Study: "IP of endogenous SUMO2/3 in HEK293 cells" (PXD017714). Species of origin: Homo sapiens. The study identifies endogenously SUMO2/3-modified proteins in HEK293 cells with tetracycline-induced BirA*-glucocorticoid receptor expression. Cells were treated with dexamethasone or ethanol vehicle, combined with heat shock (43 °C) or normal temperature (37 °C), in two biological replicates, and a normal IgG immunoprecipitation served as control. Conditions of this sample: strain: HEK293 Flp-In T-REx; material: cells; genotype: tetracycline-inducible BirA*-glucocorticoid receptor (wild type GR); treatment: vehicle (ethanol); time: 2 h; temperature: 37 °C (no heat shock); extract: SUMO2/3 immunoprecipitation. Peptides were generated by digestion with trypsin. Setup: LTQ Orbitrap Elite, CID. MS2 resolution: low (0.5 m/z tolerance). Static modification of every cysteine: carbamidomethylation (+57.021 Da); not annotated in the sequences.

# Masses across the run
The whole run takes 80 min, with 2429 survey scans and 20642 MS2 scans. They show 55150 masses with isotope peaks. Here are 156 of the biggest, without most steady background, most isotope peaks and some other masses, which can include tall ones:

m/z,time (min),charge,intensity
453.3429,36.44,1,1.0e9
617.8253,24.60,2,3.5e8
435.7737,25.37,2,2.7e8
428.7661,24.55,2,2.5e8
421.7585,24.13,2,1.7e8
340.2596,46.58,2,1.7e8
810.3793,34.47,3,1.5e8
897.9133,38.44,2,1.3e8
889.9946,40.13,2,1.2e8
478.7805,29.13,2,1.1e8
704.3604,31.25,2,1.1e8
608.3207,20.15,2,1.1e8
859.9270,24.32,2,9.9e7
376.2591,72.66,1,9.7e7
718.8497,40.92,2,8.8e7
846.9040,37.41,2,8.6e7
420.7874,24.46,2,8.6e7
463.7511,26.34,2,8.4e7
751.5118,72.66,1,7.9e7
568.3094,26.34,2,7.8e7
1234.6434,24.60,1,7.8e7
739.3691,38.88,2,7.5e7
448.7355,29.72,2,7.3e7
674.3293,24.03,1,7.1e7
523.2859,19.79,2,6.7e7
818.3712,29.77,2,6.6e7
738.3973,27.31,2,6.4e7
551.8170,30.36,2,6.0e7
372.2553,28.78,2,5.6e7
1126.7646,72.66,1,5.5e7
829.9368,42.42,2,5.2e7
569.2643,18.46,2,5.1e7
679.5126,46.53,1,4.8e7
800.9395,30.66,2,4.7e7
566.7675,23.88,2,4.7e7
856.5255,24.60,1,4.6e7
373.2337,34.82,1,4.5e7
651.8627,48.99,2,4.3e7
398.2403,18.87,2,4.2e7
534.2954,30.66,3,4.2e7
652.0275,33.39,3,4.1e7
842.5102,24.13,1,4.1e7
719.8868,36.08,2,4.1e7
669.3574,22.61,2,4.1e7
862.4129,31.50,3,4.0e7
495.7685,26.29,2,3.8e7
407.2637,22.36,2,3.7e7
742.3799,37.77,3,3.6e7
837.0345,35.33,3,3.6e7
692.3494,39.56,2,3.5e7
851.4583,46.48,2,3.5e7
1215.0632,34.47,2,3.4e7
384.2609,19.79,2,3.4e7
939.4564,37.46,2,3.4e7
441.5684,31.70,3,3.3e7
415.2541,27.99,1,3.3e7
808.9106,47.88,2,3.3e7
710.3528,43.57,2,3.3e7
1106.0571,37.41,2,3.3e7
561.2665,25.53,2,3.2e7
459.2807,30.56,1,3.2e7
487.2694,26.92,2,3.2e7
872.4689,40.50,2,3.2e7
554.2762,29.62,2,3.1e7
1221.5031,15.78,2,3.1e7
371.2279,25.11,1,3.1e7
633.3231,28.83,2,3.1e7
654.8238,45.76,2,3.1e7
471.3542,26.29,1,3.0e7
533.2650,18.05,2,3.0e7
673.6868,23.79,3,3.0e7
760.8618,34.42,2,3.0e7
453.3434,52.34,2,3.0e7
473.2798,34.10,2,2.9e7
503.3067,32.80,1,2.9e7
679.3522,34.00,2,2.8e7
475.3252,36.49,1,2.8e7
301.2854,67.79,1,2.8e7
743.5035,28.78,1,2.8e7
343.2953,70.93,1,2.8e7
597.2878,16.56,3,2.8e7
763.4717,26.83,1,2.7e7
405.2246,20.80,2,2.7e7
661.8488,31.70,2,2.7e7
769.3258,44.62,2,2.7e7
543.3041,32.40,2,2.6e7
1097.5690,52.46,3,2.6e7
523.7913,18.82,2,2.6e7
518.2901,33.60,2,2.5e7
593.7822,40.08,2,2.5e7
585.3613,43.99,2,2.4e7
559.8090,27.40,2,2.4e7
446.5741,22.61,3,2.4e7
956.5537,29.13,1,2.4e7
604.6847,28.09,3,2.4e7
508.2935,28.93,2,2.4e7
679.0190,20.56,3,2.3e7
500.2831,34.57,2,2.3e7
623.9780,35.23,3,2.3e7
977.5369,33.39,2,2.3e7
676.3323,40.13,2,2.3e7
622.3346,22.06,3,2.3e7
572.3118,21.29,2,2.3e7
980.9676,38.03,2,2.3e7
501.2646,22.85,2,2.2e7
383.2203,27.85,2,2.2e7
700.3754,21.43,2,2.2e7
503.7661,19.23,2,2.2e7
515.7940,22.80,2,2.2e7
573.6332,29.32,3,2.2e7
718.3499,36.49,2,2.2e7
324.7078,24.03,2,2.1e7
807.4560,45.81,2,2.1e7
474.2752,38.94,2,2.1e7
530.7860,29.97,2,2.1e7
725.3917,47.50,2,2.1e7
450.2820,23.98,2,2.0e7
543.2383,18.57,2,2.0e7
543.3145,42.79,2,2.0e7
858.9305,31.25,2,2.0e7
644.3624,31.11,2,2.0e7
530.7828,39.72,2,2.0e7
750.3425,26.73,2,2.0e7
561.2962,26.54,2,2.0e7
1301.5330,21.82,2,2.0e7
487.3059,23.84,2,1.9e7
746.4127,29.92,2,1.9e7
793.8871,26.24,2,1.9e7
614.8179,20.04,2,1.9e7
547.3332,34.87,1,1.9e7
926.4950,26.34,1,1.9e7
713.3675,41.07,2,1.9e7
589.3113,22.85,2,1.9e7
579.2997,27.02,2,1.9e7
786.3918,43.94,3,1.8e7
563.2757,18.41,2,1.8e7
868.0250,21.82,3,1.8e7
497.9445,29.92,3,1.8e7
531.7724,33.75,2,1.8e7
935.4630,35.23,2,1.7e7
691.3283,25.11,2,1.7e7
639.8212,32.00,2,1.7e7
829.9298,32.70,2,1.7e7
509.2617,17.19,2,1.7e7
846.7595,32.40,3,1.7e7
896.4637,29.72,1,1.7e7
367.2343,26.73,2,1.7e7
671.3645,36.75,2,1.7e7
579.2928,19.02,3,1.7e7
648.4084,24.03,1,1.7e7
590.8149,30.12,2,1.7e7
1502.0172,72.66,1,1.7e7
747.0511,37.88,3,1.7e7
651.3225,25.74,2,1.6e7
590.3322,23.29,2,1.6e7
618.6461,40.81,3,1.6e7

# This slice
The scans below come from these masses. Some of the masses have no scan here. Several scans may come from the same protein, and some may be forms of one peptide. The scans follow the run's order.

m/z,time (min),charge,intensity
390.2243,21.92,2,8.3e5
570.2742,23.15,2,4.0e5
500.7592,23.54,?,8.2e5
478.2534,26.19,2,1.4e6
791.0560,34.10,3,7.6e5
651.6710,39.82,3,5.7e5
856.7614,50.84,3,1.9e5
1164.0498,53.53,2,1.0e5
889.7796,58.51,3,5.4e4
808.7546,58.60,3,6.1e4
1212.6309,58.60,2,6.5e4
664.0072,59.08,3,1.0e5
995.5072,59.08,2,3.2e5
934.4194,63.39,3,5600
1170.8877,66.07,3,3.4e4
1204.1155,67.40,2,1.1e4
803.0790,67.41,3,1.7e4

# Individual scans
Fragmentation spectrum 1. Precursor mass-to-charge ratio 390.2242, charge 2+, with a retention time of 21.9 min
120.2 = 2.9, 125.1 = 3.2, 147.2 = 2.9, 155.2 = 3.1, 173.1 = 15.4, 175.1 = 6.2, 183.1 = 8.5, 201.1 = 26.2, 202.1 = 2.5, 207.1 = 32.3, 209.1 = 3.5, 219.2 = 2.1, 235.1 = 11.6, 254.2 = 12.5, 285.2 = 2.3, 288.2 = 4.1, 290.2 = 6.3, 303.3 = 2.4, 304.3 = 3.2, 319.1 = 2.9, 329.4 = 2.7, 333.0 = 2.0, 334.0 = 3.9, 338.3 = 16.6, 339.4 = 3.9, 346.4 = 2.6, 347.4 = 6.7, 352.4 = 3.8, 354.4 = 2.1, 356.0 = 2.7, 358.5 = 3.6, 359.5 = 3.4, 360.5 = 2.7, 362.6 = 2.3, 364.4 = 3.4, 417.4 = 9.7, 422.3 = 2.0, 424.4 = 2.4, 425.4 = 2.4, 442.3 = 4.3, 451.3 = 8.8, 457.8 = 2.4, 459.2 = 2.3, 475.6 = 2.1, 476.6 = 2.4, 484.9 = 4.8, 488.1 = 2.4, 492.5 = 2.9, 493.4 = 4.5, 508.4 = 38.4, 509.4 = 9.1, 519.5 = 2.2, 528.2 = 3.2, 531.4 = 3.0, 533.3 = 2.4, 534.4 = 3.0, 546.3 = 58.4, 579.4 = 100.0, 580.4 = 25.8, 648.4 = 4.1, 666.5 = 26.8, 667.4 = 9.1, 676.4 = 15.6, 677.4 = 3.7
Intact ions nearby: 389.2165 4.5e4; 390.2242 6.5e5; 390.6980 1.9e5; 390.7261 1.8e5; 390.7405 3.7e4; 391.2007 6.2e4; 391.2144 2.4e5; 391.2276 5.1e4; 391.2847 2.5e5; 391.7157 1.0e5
Fragment annotation: a2 = 173.1, y1 = 175.1, b2-18 = 183.1, b2 = 201.1, b3-18 = 254.2, y2 = 338.3, b5-18 = 424.4, b5 = 442.3, y3 = 451.3, y4 = 508.4, y4+i = 509.4, y5 = 579.4, y5+i = 580.4, y6-18 = 648.4, y6 = 666.5, y6+i = 667.4
Possible sequences:
- LSAGLYR, 99%

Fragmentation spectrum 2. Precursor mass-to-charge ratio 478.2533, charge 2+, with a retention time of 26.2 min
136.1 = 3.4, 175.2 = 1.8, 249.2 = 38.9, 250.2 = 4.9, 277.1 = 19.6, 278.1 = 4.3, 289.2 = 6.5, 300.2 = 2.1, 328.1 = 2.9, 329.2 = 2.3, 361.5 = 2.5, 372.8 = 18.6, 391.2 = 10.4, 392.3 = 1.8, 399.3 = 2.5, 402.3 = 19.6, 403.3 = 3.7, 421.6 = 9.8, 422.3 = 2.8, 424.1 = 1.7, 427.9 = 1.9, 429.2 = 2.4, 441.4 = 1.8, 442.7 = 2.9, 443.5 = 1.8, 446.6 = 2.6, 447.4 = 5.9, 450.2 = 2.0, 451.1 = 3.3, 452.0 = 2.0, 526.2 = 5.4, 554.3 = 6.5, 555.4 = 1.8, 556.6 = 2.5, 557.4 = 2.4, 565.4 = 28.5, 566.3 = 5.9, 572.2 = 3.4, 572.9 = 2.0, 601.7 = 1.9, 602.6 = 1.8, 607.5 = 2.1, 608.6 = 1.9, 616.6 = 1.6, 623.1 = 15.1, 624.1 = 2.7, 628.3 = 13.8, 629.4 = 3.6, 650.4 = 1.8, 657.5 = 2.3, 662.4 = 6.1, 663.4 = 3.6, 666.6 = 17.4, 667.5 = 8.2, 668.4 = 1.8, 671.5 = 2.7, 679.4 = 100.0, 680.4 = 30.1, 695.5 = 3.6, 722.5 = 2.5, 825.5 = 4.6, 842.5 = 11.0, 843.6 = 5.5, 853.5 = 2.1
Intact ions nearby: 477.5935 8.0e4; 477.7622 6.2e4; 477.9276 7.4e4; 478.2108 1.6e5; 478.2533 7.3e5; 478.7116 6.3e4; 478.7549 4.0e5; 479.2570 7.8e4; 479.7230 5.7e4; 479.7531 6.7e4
Fragment annotation: imm(Y) = 136.1, a2 = 249.2, b2 = 277.1, y2 = 289.2, b3 = 391.2, b3+i = 392.3, y3 = 402.3, y3+i = 403.3, b4 = 554.3, b4+i = 555.4, y4 = 565.4, y4+i = 566.3, b5-17 = 650.4, y5-17 = 662.4, y5 = 679.4, y5+i = 680.4, y6-17 = 825.5, y6 = 842.5, y6+i = 843.6
Possible sequences:
- IYNYLNR, 99%

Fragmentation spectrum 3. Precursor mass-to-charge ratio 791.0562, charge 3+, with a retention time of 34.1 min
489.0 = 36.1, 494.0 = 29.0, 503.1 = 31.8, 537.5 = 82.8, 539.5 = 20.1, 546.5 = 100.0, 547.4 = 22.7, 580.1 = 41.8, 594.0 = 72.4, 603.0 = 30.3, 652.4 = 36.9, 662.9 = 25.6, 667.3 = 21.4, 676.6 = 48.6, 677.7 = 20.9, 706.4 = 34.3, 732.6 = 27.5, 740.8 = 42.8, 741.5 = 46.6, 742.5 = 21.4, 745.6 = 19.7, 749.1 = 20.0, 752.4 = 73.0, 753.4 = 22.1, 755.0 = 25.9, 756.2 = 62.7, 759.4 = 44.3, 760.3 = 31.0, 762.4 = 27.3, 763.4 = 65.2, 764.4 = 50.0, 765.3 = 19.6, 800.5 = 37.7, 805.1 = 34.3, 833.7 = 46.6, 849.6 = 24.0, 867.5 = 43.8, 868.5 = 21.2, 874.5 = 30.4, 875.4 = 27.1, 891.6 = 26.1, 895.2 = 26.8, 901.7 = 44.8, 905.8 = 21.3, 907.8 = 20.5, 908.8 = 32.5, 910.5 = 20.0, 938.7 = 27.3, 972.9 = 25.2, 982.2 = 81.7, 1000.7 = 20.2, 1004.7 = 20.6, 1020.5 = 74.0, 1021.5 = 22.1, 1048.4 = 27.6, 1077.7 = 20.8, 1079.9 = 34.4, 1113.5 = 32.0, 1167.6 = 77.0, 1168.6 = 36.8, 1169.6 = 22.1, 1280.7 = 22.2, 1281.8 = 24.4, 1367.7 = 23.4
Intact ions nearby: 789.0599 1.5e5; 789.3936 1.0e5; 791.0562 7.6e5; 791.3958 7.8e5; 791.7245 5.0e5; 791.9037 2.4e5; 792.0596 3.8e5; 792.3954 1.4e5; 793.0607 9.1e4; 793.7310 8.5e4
Fragment annotation: b9(2+) = 503.1, b10(2+) = 546.5, b11(2+) = 603.0, b6 = 652.4, b12(2+) = 676.6, y6 = 706.4, b13(2+) = 740.8, b7-18 = 762.4, y7 = 763.4, b14(2+) = 805.1, b15(2+) = 833.7, b8-18 = 849.6, b8 = 867.5, b8+i = 868.5, b18(2+) = 982.2, y9 = 1020.5, y9+i = 1021.5, y19(2+) = 1079.9, b20(2+) = 1113.5, y10 = 1167.6, y10+i = 1168.6, y11 = 1280.7, y12 = 1367.7
Possible sequences:
- GRPEVIQSHSIFEQGPAEMMK, 99%

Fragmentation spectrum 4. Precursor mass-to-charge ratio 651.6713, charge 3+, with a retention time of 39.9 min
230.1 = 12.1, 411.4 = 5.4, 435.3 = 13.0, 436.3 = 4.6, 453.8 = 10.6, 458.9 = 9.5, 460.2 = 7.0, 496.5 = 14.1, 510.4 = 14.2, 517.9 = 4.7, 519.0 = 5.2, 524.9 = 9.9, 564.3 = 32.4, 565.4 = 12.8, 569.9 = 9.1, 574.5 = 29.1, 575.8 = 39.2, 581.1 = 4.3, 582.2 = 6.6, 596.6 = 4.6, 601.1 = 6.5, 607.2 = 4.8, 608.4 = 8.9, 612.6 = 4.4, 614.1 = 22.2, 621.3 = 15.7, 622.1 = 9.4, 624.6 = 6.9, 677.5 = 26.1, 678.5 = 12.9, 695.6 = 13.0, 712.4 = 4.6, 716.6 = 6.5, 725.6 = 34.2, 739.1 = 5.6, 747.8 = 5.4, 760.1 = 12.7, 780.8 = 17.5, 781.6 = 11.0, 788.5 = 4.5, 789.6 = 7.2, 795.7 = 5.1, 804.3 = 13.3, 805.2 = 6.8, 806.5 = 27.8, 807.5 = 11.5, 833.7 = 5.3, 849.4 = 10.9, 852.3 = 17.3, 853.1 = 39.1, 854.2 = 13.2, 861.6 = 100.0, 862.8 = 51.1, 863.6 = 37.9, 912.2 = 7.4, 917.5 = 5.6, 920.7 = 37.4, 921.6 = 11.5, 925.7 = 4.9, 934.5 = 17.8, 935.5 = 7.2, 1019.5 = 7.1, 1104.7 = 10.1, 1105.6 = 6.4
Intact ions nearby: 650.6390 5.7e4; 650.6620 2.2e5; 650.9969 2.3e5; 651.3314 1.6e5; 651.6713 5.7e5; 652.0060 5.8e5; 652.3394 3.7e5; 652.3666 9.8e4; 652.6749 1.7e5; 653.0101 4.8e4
Fragment annotation: y3 = 435.3, y3+i = 436.3, b8(2+) = 453.8, b9(2+) = 510.4, y4 = 564.3, y4+i = 565.4, b10(2+) = 574.5, y14(3+) = 575.8, y15(3+) = 614.1, y10(2+) = 621.3, y5 = 677.5, y5+i = 678.5, b12(2+) = 695.6, b6 = 712.4, y12(2+) = 725.6, b13(2+) = 760.1, y6-18 = 788.5, y13(2+) = 789.6, y6 = 806.5, y6+i = 807.5, b7 = 849.4, y7-17 = 917.5, y15(2+) = 920.7, y7 = 934.5, y7+i = 935.5, b9 = 1019.5, y9 = 1104.7, y9+i = 1105.6
Possible sequences:
- IDFQHAHGLQELEFIR, 99%

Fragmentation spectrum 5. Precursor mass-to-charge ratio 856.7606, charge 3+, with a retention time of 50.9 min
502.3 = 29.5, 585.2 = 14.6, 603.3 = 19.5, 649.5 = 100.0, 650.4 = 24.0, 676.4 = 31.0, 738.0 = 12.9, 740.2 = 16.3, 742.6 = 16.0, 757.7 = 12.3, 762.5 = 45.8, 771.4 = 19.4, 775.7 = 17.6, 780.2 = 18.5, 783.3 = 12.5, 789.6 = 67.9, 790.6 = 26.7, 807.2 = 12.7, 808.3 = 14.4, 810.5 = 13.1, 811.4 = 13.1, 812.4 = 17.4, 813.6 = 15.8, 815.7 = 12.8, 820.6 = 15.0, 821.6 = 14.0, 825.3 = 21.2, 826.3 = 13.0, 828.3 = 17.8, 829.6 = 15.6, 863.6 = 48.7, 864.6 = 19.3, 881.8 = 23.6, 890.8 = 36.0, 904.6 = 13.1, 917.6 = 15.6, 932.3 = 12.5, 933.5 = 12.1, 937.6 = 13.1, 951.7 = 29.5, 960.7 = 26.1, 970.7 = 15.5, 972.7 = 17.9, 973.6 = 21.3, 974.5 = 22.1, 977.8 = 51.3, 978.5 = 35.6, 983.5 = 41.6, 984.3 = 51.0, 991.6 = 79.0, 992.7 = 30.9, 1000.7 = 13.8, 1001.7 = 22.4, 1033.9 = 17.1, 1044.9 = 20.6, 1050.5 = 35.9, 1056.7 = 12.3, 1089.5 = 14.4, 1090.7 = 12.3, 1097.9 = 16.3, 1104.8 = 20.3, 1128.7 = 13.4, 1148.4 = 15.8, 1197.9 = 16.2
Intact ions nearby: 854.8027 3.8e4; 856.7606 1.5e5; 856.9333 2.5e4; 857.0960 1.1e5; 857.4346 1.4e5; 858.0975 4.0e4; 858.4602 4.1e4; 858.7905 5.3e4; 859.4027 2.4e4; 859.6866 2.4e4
Fragment annotation: y4 = 502.3, y5 = 649.5, y5+i = 650.4, b13(2+) = 740.2, y6 = 762.5, b7 or b14(2+) = 789.6, y7 = 863.6, y7+i = 864.6, y15(2+) = 890.8, b17-18(2+) = 951.7, b17(2+) = 960.7, y8-18 or a9 = 973.6, y8 = 991.6, b21(2+) = 1197.9
Possible sequences:
- IKVEDGFPDFQDSVQTLFQQAR, 99%

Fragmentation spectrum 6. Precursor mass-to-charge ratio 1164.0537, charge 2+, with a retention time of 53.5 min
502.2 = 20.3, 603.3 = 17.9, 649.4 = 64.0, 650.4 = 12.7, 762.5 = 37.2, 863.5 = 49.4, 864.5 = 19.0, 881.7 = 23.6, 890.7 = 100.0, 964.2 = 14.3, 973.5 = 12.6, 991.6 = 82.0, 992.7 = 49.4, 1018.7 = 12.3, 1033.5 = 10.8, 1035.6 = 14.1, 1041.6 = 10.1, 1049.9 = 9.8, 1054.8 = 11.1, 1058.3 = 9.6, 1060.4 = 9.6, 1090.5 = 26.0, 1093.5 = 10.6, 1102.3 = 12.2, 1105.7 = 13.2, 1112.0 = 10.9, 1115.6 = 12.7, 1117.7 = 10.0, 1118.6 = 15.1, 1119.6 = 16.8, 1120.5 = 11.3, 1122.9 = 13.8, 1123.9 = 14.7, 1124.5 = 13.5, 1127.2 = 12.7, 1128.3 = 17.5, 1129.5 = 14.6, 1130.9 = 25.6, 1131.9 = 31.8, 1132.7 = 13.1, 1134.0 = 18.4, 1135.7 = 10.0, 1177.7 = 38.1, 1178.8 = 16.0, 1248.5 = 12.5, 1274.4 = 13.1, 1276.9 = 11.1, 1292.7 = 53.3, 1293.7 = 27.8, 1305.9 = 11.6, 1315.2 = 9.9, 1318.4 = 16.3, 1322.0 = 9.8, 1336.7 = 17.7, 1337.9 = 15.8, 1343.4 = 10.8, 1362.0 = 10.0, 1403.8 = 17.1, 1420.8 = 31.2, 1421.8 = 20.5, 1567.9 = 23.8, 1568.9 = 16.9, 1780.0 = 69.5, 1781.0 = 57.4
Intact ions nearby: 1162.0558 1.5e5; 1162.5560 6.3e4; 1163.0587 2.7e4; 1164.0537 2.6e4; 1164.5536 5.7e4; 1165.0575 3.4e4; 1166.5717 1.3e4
Relative to scan 5, this peptide measures about 241.17 Da lighter. Shared peaks include that scan's y4, y5, y6, y7, y8 and y15(2+).
Fragment annotation: y4 = 502.2, y5 = 649.4, y5+i = 650.4, y6 = 762.5, y7 = 863.5, y7+i = 864.5, y15(2+) = 890.7, y16(2+) = 964.2, y8 = 991.6, y8+i = 992.7, b9 = 1035.6, y10 = 1177.7, y10+i = 1178.8, y11 = 1292.7, y11+i = 1293.7, b12 = 1336.7, y12-17 = 1403.8, y12 = 1420.8, y12+i = 1421.8, y13 = 1567.9, y13+i = 1568.9, y15 = 1780.0, y15+i = 1781.0
Possible sequences:
- VEDGFPDFQDSVQTLFQQAR, 99%

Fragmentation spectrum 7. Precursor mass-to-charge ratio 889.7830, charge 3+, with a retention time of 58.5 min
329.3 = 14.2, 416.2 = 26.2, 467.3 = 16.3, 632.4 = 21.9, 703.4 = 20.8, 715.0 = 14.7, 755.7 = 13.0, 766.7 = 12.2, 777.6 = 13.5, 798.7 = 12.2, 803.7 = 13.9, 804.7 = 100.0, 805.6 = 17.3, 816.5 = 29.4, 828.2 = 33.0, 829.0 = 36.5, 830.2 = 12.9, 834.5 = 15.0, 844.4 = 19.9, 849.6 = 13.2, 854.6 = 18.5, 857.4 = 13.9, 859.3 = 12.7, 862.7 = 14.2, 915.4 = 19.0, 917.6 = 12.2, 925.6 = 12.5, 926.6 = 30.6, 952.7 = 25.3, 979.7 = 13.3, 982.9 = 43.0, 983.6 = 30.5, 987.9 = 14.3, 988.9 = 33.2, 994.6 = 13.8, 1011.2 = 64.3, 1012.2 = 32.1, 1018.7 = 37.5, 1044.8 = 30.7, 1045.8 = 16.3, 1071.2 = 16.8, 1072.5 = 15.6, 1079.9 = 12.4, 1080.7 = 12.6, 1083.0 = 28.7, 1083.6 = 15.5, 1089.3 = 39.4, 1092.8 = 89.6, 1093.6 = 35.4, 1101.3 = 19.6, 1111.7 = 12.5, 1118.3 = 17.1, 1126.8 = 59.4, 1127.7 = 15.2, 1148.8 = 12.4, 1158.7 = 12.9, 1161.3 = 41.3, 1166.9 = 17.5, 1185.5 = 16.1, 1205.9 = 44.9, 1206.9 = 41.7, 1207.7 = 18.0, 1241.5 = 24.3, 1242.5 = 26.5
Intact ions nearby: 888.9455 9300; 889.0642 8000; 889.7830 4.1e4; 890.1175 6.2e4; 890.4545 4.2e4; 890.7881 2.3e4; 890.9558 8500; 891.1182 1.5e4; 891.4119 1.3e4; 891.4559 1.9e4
Fragment annotation: y3 = 329.3, y4 = 416.2, y6 = 632.4, y7 = 703.4, y8 = 816.5, b7 = 834.5, y9 = 915.4, y18(2+) or b17-18(2+) = 917.6, b17(2+) = 926.6, b18(2+) = 982.9, b19(2+) = 1018.7, y21(2+) = 1089.3, b10 = 1092.8, b21(2+) = 1126.8, b22-18(2+) = 1161.3
Possible sequences:
- TLEFPFVNGSAEIM[+15.9949]SLVLAESSPGR, 90%

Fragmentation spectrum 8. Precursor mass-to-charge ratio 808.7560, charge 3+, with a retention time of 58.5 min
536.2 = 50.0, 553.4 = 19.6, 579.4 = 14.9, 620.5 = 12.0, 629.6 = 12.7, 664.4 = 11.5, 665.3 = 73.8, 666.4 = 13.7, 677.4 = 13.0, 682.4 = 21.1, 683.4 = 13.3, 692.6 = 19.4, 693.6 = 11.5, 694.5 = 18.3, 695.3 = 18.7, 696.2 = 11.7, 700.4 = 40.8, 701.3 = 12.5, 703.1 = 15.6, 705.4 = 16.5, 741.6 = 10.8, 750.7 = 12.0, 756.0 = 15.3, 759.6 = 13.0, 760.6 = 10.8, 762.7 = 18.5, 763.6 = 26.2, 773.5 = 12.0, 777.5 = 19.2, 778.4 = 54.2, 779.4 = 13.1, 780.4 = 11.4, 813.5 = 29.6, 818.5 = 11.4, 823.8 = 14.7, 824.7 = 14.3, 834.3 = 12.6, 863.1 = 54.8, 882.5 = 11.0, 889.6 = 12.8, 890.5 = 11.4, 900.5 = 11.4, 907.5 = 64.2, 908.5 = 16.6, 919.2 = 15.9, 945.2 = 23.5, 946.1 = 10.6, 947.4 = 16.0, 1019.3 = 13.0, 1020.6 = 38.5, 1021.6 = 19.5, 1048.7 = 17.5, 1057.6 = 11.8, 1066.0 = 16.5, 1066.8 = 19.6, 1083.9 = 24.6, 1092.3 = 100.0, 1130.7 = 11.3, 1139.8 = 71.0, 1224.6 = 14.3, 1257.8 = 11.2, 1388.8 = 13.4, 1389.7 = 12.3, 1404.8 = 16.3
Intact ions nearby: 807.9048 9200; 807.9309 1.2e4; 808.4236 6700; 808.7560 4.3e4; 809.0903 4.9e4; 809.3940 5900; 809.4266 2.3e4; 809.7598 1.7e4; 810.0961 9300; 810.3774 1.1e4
Fragment annotation: y4 = 536.2, b12-18(2+) = 620.5, b12(2+) = 629.6, y5 = 665.3, y5+i = 666.4, b6-18 = 682.4, b6 = 700.4, b6+i = 701.3, b13(2+) = 703.1, b14(2+) = 759.6, y6 = 778.4, y6+i = 779.4, b7 = 813.5, y15(2+) = 863.1, b8 = 900.5, y7 = 907.5, y7+i = 908.5, b17(2+) = 945.2, y8 = 1020.6, y8+i = 1021.6, b19(2+) = 1066.0, y19(2+) = 1092.3, b20-18(2+) = 1130.7, b20(2+) = 1139.8, y10 = 1224.6
Possible sequences:
- QIPFTILSGDQGFLELENQFK, 98%

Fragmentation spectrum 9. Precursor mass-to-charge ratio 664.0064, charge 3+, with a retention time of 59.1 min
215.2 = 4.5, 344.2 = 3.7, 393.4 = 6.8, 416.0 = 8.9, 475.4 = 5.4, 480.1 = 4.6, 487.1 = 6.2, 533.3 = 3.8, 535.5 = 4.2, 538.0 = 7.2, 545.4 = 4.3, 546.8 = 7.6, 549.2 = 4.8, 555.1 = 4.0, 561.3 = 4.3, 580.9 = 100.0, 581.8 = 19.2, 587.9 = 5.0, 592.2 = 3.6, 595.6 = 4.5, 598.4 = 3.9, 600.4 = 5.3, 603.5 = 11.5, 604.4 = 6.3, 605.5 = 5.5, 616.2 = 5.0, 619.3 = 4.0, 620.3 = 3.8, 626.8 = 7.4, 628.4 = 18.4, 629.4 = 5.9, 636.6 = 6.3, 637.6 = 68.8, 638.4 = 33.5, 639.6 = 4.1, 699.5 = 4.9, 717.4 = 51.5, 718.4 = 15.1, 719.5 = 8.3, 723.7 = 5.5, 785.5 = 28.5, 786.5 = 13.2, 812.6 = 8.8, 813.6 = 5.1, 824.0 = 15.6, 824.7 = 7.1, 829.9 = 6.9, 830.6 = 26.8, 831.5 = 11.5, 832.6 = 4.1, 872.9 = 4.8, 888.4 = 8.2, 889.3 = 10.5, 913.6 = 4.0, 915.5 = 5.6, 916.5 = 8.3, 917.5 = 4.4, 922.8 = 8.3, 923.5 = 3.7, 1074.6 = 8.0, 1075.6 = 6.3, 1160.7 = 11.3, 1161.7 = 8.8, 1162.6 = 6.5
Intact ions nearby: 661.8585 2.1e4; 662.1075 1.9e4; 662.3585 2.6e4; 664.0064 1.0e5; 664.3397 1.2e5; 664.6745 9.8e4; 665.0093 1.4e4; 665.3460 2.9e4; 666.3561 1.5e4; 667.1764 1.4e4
Fragment annotation: b2 = 215.2, b7(2+) = 416.0, y4 = 475.4, b9(2+) = 538.0, y9(2+) = 580.9, b10(2+) = 603.5, y10-18(2+) = 628.4, y10(2+) = 637.6, b6 = 717.4, b6+i = 718.4, y6 = 785.5, y6+i = 786.5, b7-18 = 812.6, b7-18+i = 813.6, y13(2+) = 824.0, b7 = 830.6, b7+i = 831.5, y14(2+) = 888.4, y7 = 916.5, y7+i = 917.5, b15(2+) = 922.8, b9 = 1074.6, b9+i = 1075.6, y9 = 1160.7, y9+i = 1161.7
Possible sequences:
- TLEPYILPFMFYNDVK, 99%

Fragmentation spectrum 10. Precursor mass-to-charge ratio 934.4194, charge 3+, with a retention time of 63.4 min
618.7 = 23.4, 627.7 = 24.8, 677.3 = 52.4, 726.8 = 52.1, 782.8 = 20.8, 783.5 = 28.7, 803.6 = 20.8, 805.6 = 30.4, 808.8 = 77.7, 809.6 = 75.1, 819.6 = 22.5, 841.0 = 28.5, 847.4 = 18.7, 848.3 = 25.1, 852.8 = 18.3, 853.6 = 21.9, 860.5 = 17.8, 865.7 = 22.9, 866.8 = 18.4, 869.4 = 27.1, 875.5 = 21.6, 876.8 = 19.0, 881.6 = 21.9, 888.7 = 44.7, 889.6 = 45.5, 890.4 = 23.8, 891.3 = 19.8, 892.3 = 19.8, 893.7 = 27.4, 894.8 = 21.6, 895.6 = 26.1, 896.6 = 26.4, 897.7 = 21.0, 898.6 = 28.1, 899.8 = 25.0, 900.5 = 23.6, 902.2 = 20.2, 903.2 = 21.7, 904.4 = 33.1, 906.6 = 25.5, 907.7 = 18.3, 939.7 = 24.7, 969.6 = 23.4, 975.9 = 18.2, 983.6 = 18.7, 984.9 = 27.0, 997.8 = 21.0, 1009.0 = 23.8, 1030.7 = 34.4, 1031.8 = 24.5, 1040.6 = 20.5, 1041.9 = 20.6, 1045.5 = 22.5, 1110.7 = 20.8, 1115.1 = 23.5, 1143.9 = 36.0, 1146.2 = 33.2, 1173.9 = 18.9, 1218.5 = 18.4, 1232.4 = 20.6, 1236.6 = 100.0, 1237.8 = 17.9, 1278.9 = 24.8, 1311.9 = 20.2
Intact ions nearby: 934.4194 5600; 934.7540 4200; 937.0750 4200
Fragment annotation: -
Possible sequences: no peptide assigned

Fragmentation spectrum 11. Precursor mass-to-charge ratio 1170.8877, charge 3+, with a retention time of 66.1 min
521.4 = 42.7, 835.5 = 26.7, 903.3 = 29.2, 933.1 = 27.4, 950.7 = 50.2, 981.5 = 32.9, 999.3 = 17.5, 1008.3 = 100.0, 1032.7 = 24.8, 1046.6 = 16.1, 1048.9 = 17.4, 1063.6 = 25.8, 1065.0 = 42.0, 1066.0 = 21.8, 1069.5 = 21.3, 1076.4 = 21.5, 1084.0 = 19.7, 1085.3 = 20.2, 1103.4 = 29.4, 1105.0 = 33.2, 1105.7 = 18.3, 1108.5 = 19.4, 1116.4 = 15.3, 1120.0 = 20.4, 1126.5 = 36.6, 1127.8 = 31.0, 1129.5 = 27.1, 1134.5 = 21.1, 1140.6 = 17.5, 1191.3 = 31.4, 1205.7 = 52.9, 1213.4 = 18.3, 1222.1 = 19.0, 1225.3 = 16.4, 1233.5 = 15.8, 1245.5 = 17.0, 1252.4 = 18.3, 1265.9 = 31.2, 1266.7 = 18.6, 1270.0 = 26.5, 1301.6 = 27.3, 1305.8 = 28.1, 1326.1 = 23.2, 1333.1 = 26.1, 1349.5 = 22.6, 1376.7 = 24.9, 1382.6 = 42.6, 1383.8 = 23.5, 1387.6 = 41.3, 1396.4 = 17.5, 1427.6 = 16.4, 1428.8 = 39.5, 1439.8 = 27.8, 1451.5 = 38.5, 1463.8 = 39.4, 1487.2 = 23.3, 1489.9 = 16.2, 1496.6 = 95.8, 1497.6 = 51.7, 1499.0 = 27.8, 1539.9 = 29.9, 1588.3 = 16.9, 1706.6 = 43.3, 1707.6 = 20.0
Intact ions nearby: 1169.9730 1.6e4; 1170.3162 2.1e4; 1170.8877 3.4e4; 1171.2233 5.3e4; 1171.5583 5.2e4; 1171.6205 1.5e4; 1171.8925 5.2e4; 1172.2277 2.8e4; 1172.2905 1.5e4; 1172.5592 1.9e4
Fragment annotation: y5 = 521.4, y8 = 835.5, y17(2+) = 903.3, y9 = 950.7, b8 = 981.5, y19-18(2+) = 999.3, y19(2+) = 1008.3, y10-17 = 1046.6, y10 = 1063.6, y20(2+) = 1065.0, y21(2+) = 1129.5, y23-18(2+) = 1213.4, y23(2+) = 1222.1, y24(2+) = 1265.9, y25(2+) = 1301.6, y12 = 1305.8, y13 = 1376.7, b12 = 1382.6, b12+i = 1383.8, y14 = 1489.9, b13 = 1496.6, b13+i = 1497.6, b15 = 1706.6, b15+i = 1707.6
Possible sequences:
- SGM[+15.9949]YEYYASEGQNPLPFALAELIDNSLSATSR, 99%

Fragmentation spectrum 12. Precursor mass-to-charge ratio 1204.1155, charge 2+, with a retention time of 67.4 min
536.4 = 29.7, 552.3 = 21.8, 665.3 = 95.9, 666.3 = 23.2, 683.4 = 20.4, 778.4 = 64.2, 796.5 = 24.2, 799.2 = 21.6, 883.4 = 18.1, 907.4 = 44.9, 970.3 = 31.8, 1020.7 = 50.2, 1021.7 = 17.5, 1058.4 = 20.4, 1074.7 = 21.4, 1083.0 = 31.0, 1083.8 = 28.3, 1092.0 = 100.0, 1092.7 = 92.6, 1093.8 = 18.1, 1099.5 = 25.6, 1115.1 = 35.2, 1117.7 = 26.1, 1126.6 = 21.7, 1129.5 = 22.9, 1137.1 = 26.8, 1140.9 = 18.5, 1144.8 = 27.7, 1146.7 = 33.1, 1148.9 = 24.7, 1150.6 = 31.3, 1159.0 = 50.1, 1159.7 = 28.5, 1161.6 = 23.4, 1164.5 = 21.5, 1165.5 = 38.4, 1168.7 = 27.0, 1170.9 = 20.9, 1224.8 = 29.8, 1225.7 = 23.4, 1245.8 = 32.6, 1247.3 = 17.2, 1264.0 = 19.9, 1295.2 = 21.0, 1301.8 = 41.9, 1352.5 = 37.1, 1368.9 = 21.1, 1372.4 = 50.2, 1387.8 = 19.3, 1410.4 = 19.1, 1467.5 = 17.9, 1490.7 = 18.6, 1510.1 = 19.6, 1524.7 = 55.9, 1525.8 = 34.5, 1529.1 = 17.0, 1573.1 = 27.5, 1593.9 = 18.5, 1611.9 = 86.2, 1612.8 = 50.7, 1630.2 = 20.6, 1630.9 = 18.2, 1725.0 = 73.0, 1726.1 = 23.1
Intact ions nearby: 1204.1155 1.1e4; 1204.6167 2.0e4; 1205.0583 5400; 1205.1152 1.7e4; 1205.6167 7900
Compared with scan 8, the neutral mass is about 17.03 Da lighter. Recurring here: scan 8's y4, y5, y6, y7, y8, y10 and y19(2+). Shifted by that mass: that scan's b6 to 683.4, b7 to 796.5, b8 to 883.4.
Fragment annotation: y4 = 536.4, b5-18 = 552.3, y5 = 665.3, b6 = 683.4, y6 = 778.4, b7 = 796.5, b8 = 883.4, y7 = 907.4, y17(2+) = 970.3, y8 = 1020.7, y8+i = 1021.7, y19(2+) = 1092.0, y20(2+) = 1148.9, y10 = 1224.8, y10+i = 1225.7, y11 = 1352.5, b13 = 1387.8, y13 = 1524.7, y13+i = 1525.8, y14 = 1611.9, y14+i = 1612.8, y15 = 1725.0, y15+i = 1726.1
Possible sequences:
- [-17.0265]-QIPFTILSGDQGFLELENQFK, 99%

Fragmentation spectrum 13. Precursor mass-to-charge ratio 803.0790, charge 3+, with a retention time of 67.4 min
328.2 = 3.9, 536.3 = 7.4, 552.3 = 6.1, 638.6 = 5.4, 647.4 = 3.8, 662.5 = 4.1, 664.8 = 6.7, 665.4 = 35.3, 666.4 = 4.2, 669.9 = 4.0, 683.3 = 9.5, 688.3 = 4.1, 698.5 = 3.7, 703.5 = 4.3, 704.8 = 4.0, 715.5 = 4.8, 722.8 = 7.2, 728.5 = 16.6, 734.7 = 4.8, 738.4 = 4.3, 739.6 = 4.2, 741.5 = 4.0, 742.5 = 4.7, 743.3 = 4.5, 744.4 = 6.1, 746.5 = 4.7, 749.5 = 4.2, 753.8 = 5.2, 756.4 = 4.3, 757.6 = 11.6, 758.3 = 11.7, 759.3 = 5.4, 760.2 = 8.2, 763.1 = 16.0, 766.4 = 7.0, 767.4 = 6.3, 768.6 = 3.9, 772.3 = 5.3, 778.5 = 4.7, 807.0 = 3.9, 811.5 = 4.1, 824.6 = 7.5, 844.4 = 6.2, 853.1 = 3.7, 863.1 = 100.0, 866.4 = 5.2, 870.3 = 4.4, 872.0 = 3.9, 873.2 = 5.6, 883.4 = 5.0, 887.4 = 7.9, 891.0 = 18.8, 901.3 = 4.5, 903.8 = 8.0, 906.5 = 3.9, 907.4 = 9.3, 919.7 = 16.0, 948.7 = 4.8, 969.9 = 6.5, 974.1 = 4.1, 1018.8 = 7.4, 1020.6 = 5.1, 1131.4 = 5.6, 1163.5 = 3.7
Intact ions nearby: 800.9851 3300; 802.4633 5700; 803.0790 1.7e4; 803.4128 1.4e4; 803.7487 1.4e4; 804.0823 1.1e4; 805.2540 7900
The same neutral mass as scan 12, in a different charge state and at about the same time. Shared peaks include that scan's b6, b8, y4, y5, y7 and y8.
Fragment annotation: y4 = 536.3, b5-18 = 552.3, y5 = 665.4, b6 = 683.3, y13(2+) = 763.1, y15(2+) = 863.1, b8 = 883.4, y7 = 907.4, y16(2+) = 919.7, y8 = 1020.6
Possible sequences:
- [-17.0265]-QIPFTILSGDQGFLELENQFK, 99%

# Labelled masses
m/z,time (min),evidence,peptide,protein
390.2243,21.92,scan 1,LSAGLYR,NAB1
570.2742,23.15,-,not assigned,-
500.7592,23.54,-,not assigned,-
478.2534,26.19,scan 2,IYNYLNR,ZNF451
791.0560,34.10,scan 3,GRPEVIQSHSIFEQGPAEMMK,POLR3D
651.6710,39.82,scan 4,IDFQHAHGLQELEFIR,ZNF451
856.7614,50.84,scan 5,IKVEDGFPDFQDSVQTLFQQAR,NAB1
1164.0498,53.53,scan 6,VEDGFPDFQDSVQTLFQQAR,NAB1
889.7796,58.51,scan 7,TLEFPFVNGSAEIM[+15.9949]SLVLAESSPGR,SMCHD1
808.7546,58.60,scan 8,QIPFTILSGDQGFLELENQFK,ZNF451
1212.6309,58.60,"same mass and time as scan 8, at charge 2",QIPFTILSGDQGFLELENQFK,ZNF451
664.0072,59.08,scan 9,TLEPYILPFMFYNDVK,SMCHD1
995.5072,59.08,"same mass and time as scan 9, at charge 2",TLEPYILPFMFYNDVK,SMCHD1
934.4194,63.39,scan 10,not assigned,-
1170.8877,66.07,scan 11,SGM[+15.9949]YEYYASEGQNPLPFALAELIDNSLSATSR,SMCHD1
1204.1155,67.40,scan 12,[-17.0265]-QIPFTILSGDQGFLELENQFK,ZNF451
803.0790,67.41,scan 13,[-17.0265]-QIPFTILSGDQGFLELENQFK,ZNF451

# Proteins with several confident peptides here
- Scans 1, 5 and 6: 3 peptides of NGFI-A-binding protein 1 (NAB1, Q13506). These scans cover residues 332-353 and 394-400 of its 487 residues.
- Scans 2, 4, 8, 12 and 13: 3 peptides of E3 SUMO-protein ligase ZNF451 (ZNF451, Q9Y4E5). These scans cover residues 107-122, 931-937 and 972-992 of its 1061 residues.
- Scans 7, 9 and 11: 3 peptides of Structural maintenance of chromosomes flexible hinge domain-containing protein 1 (SMCHD1, A6NHR9). These scans cover residues 127-158, 1560-1584 and 1603-1618 of its 2005 residues.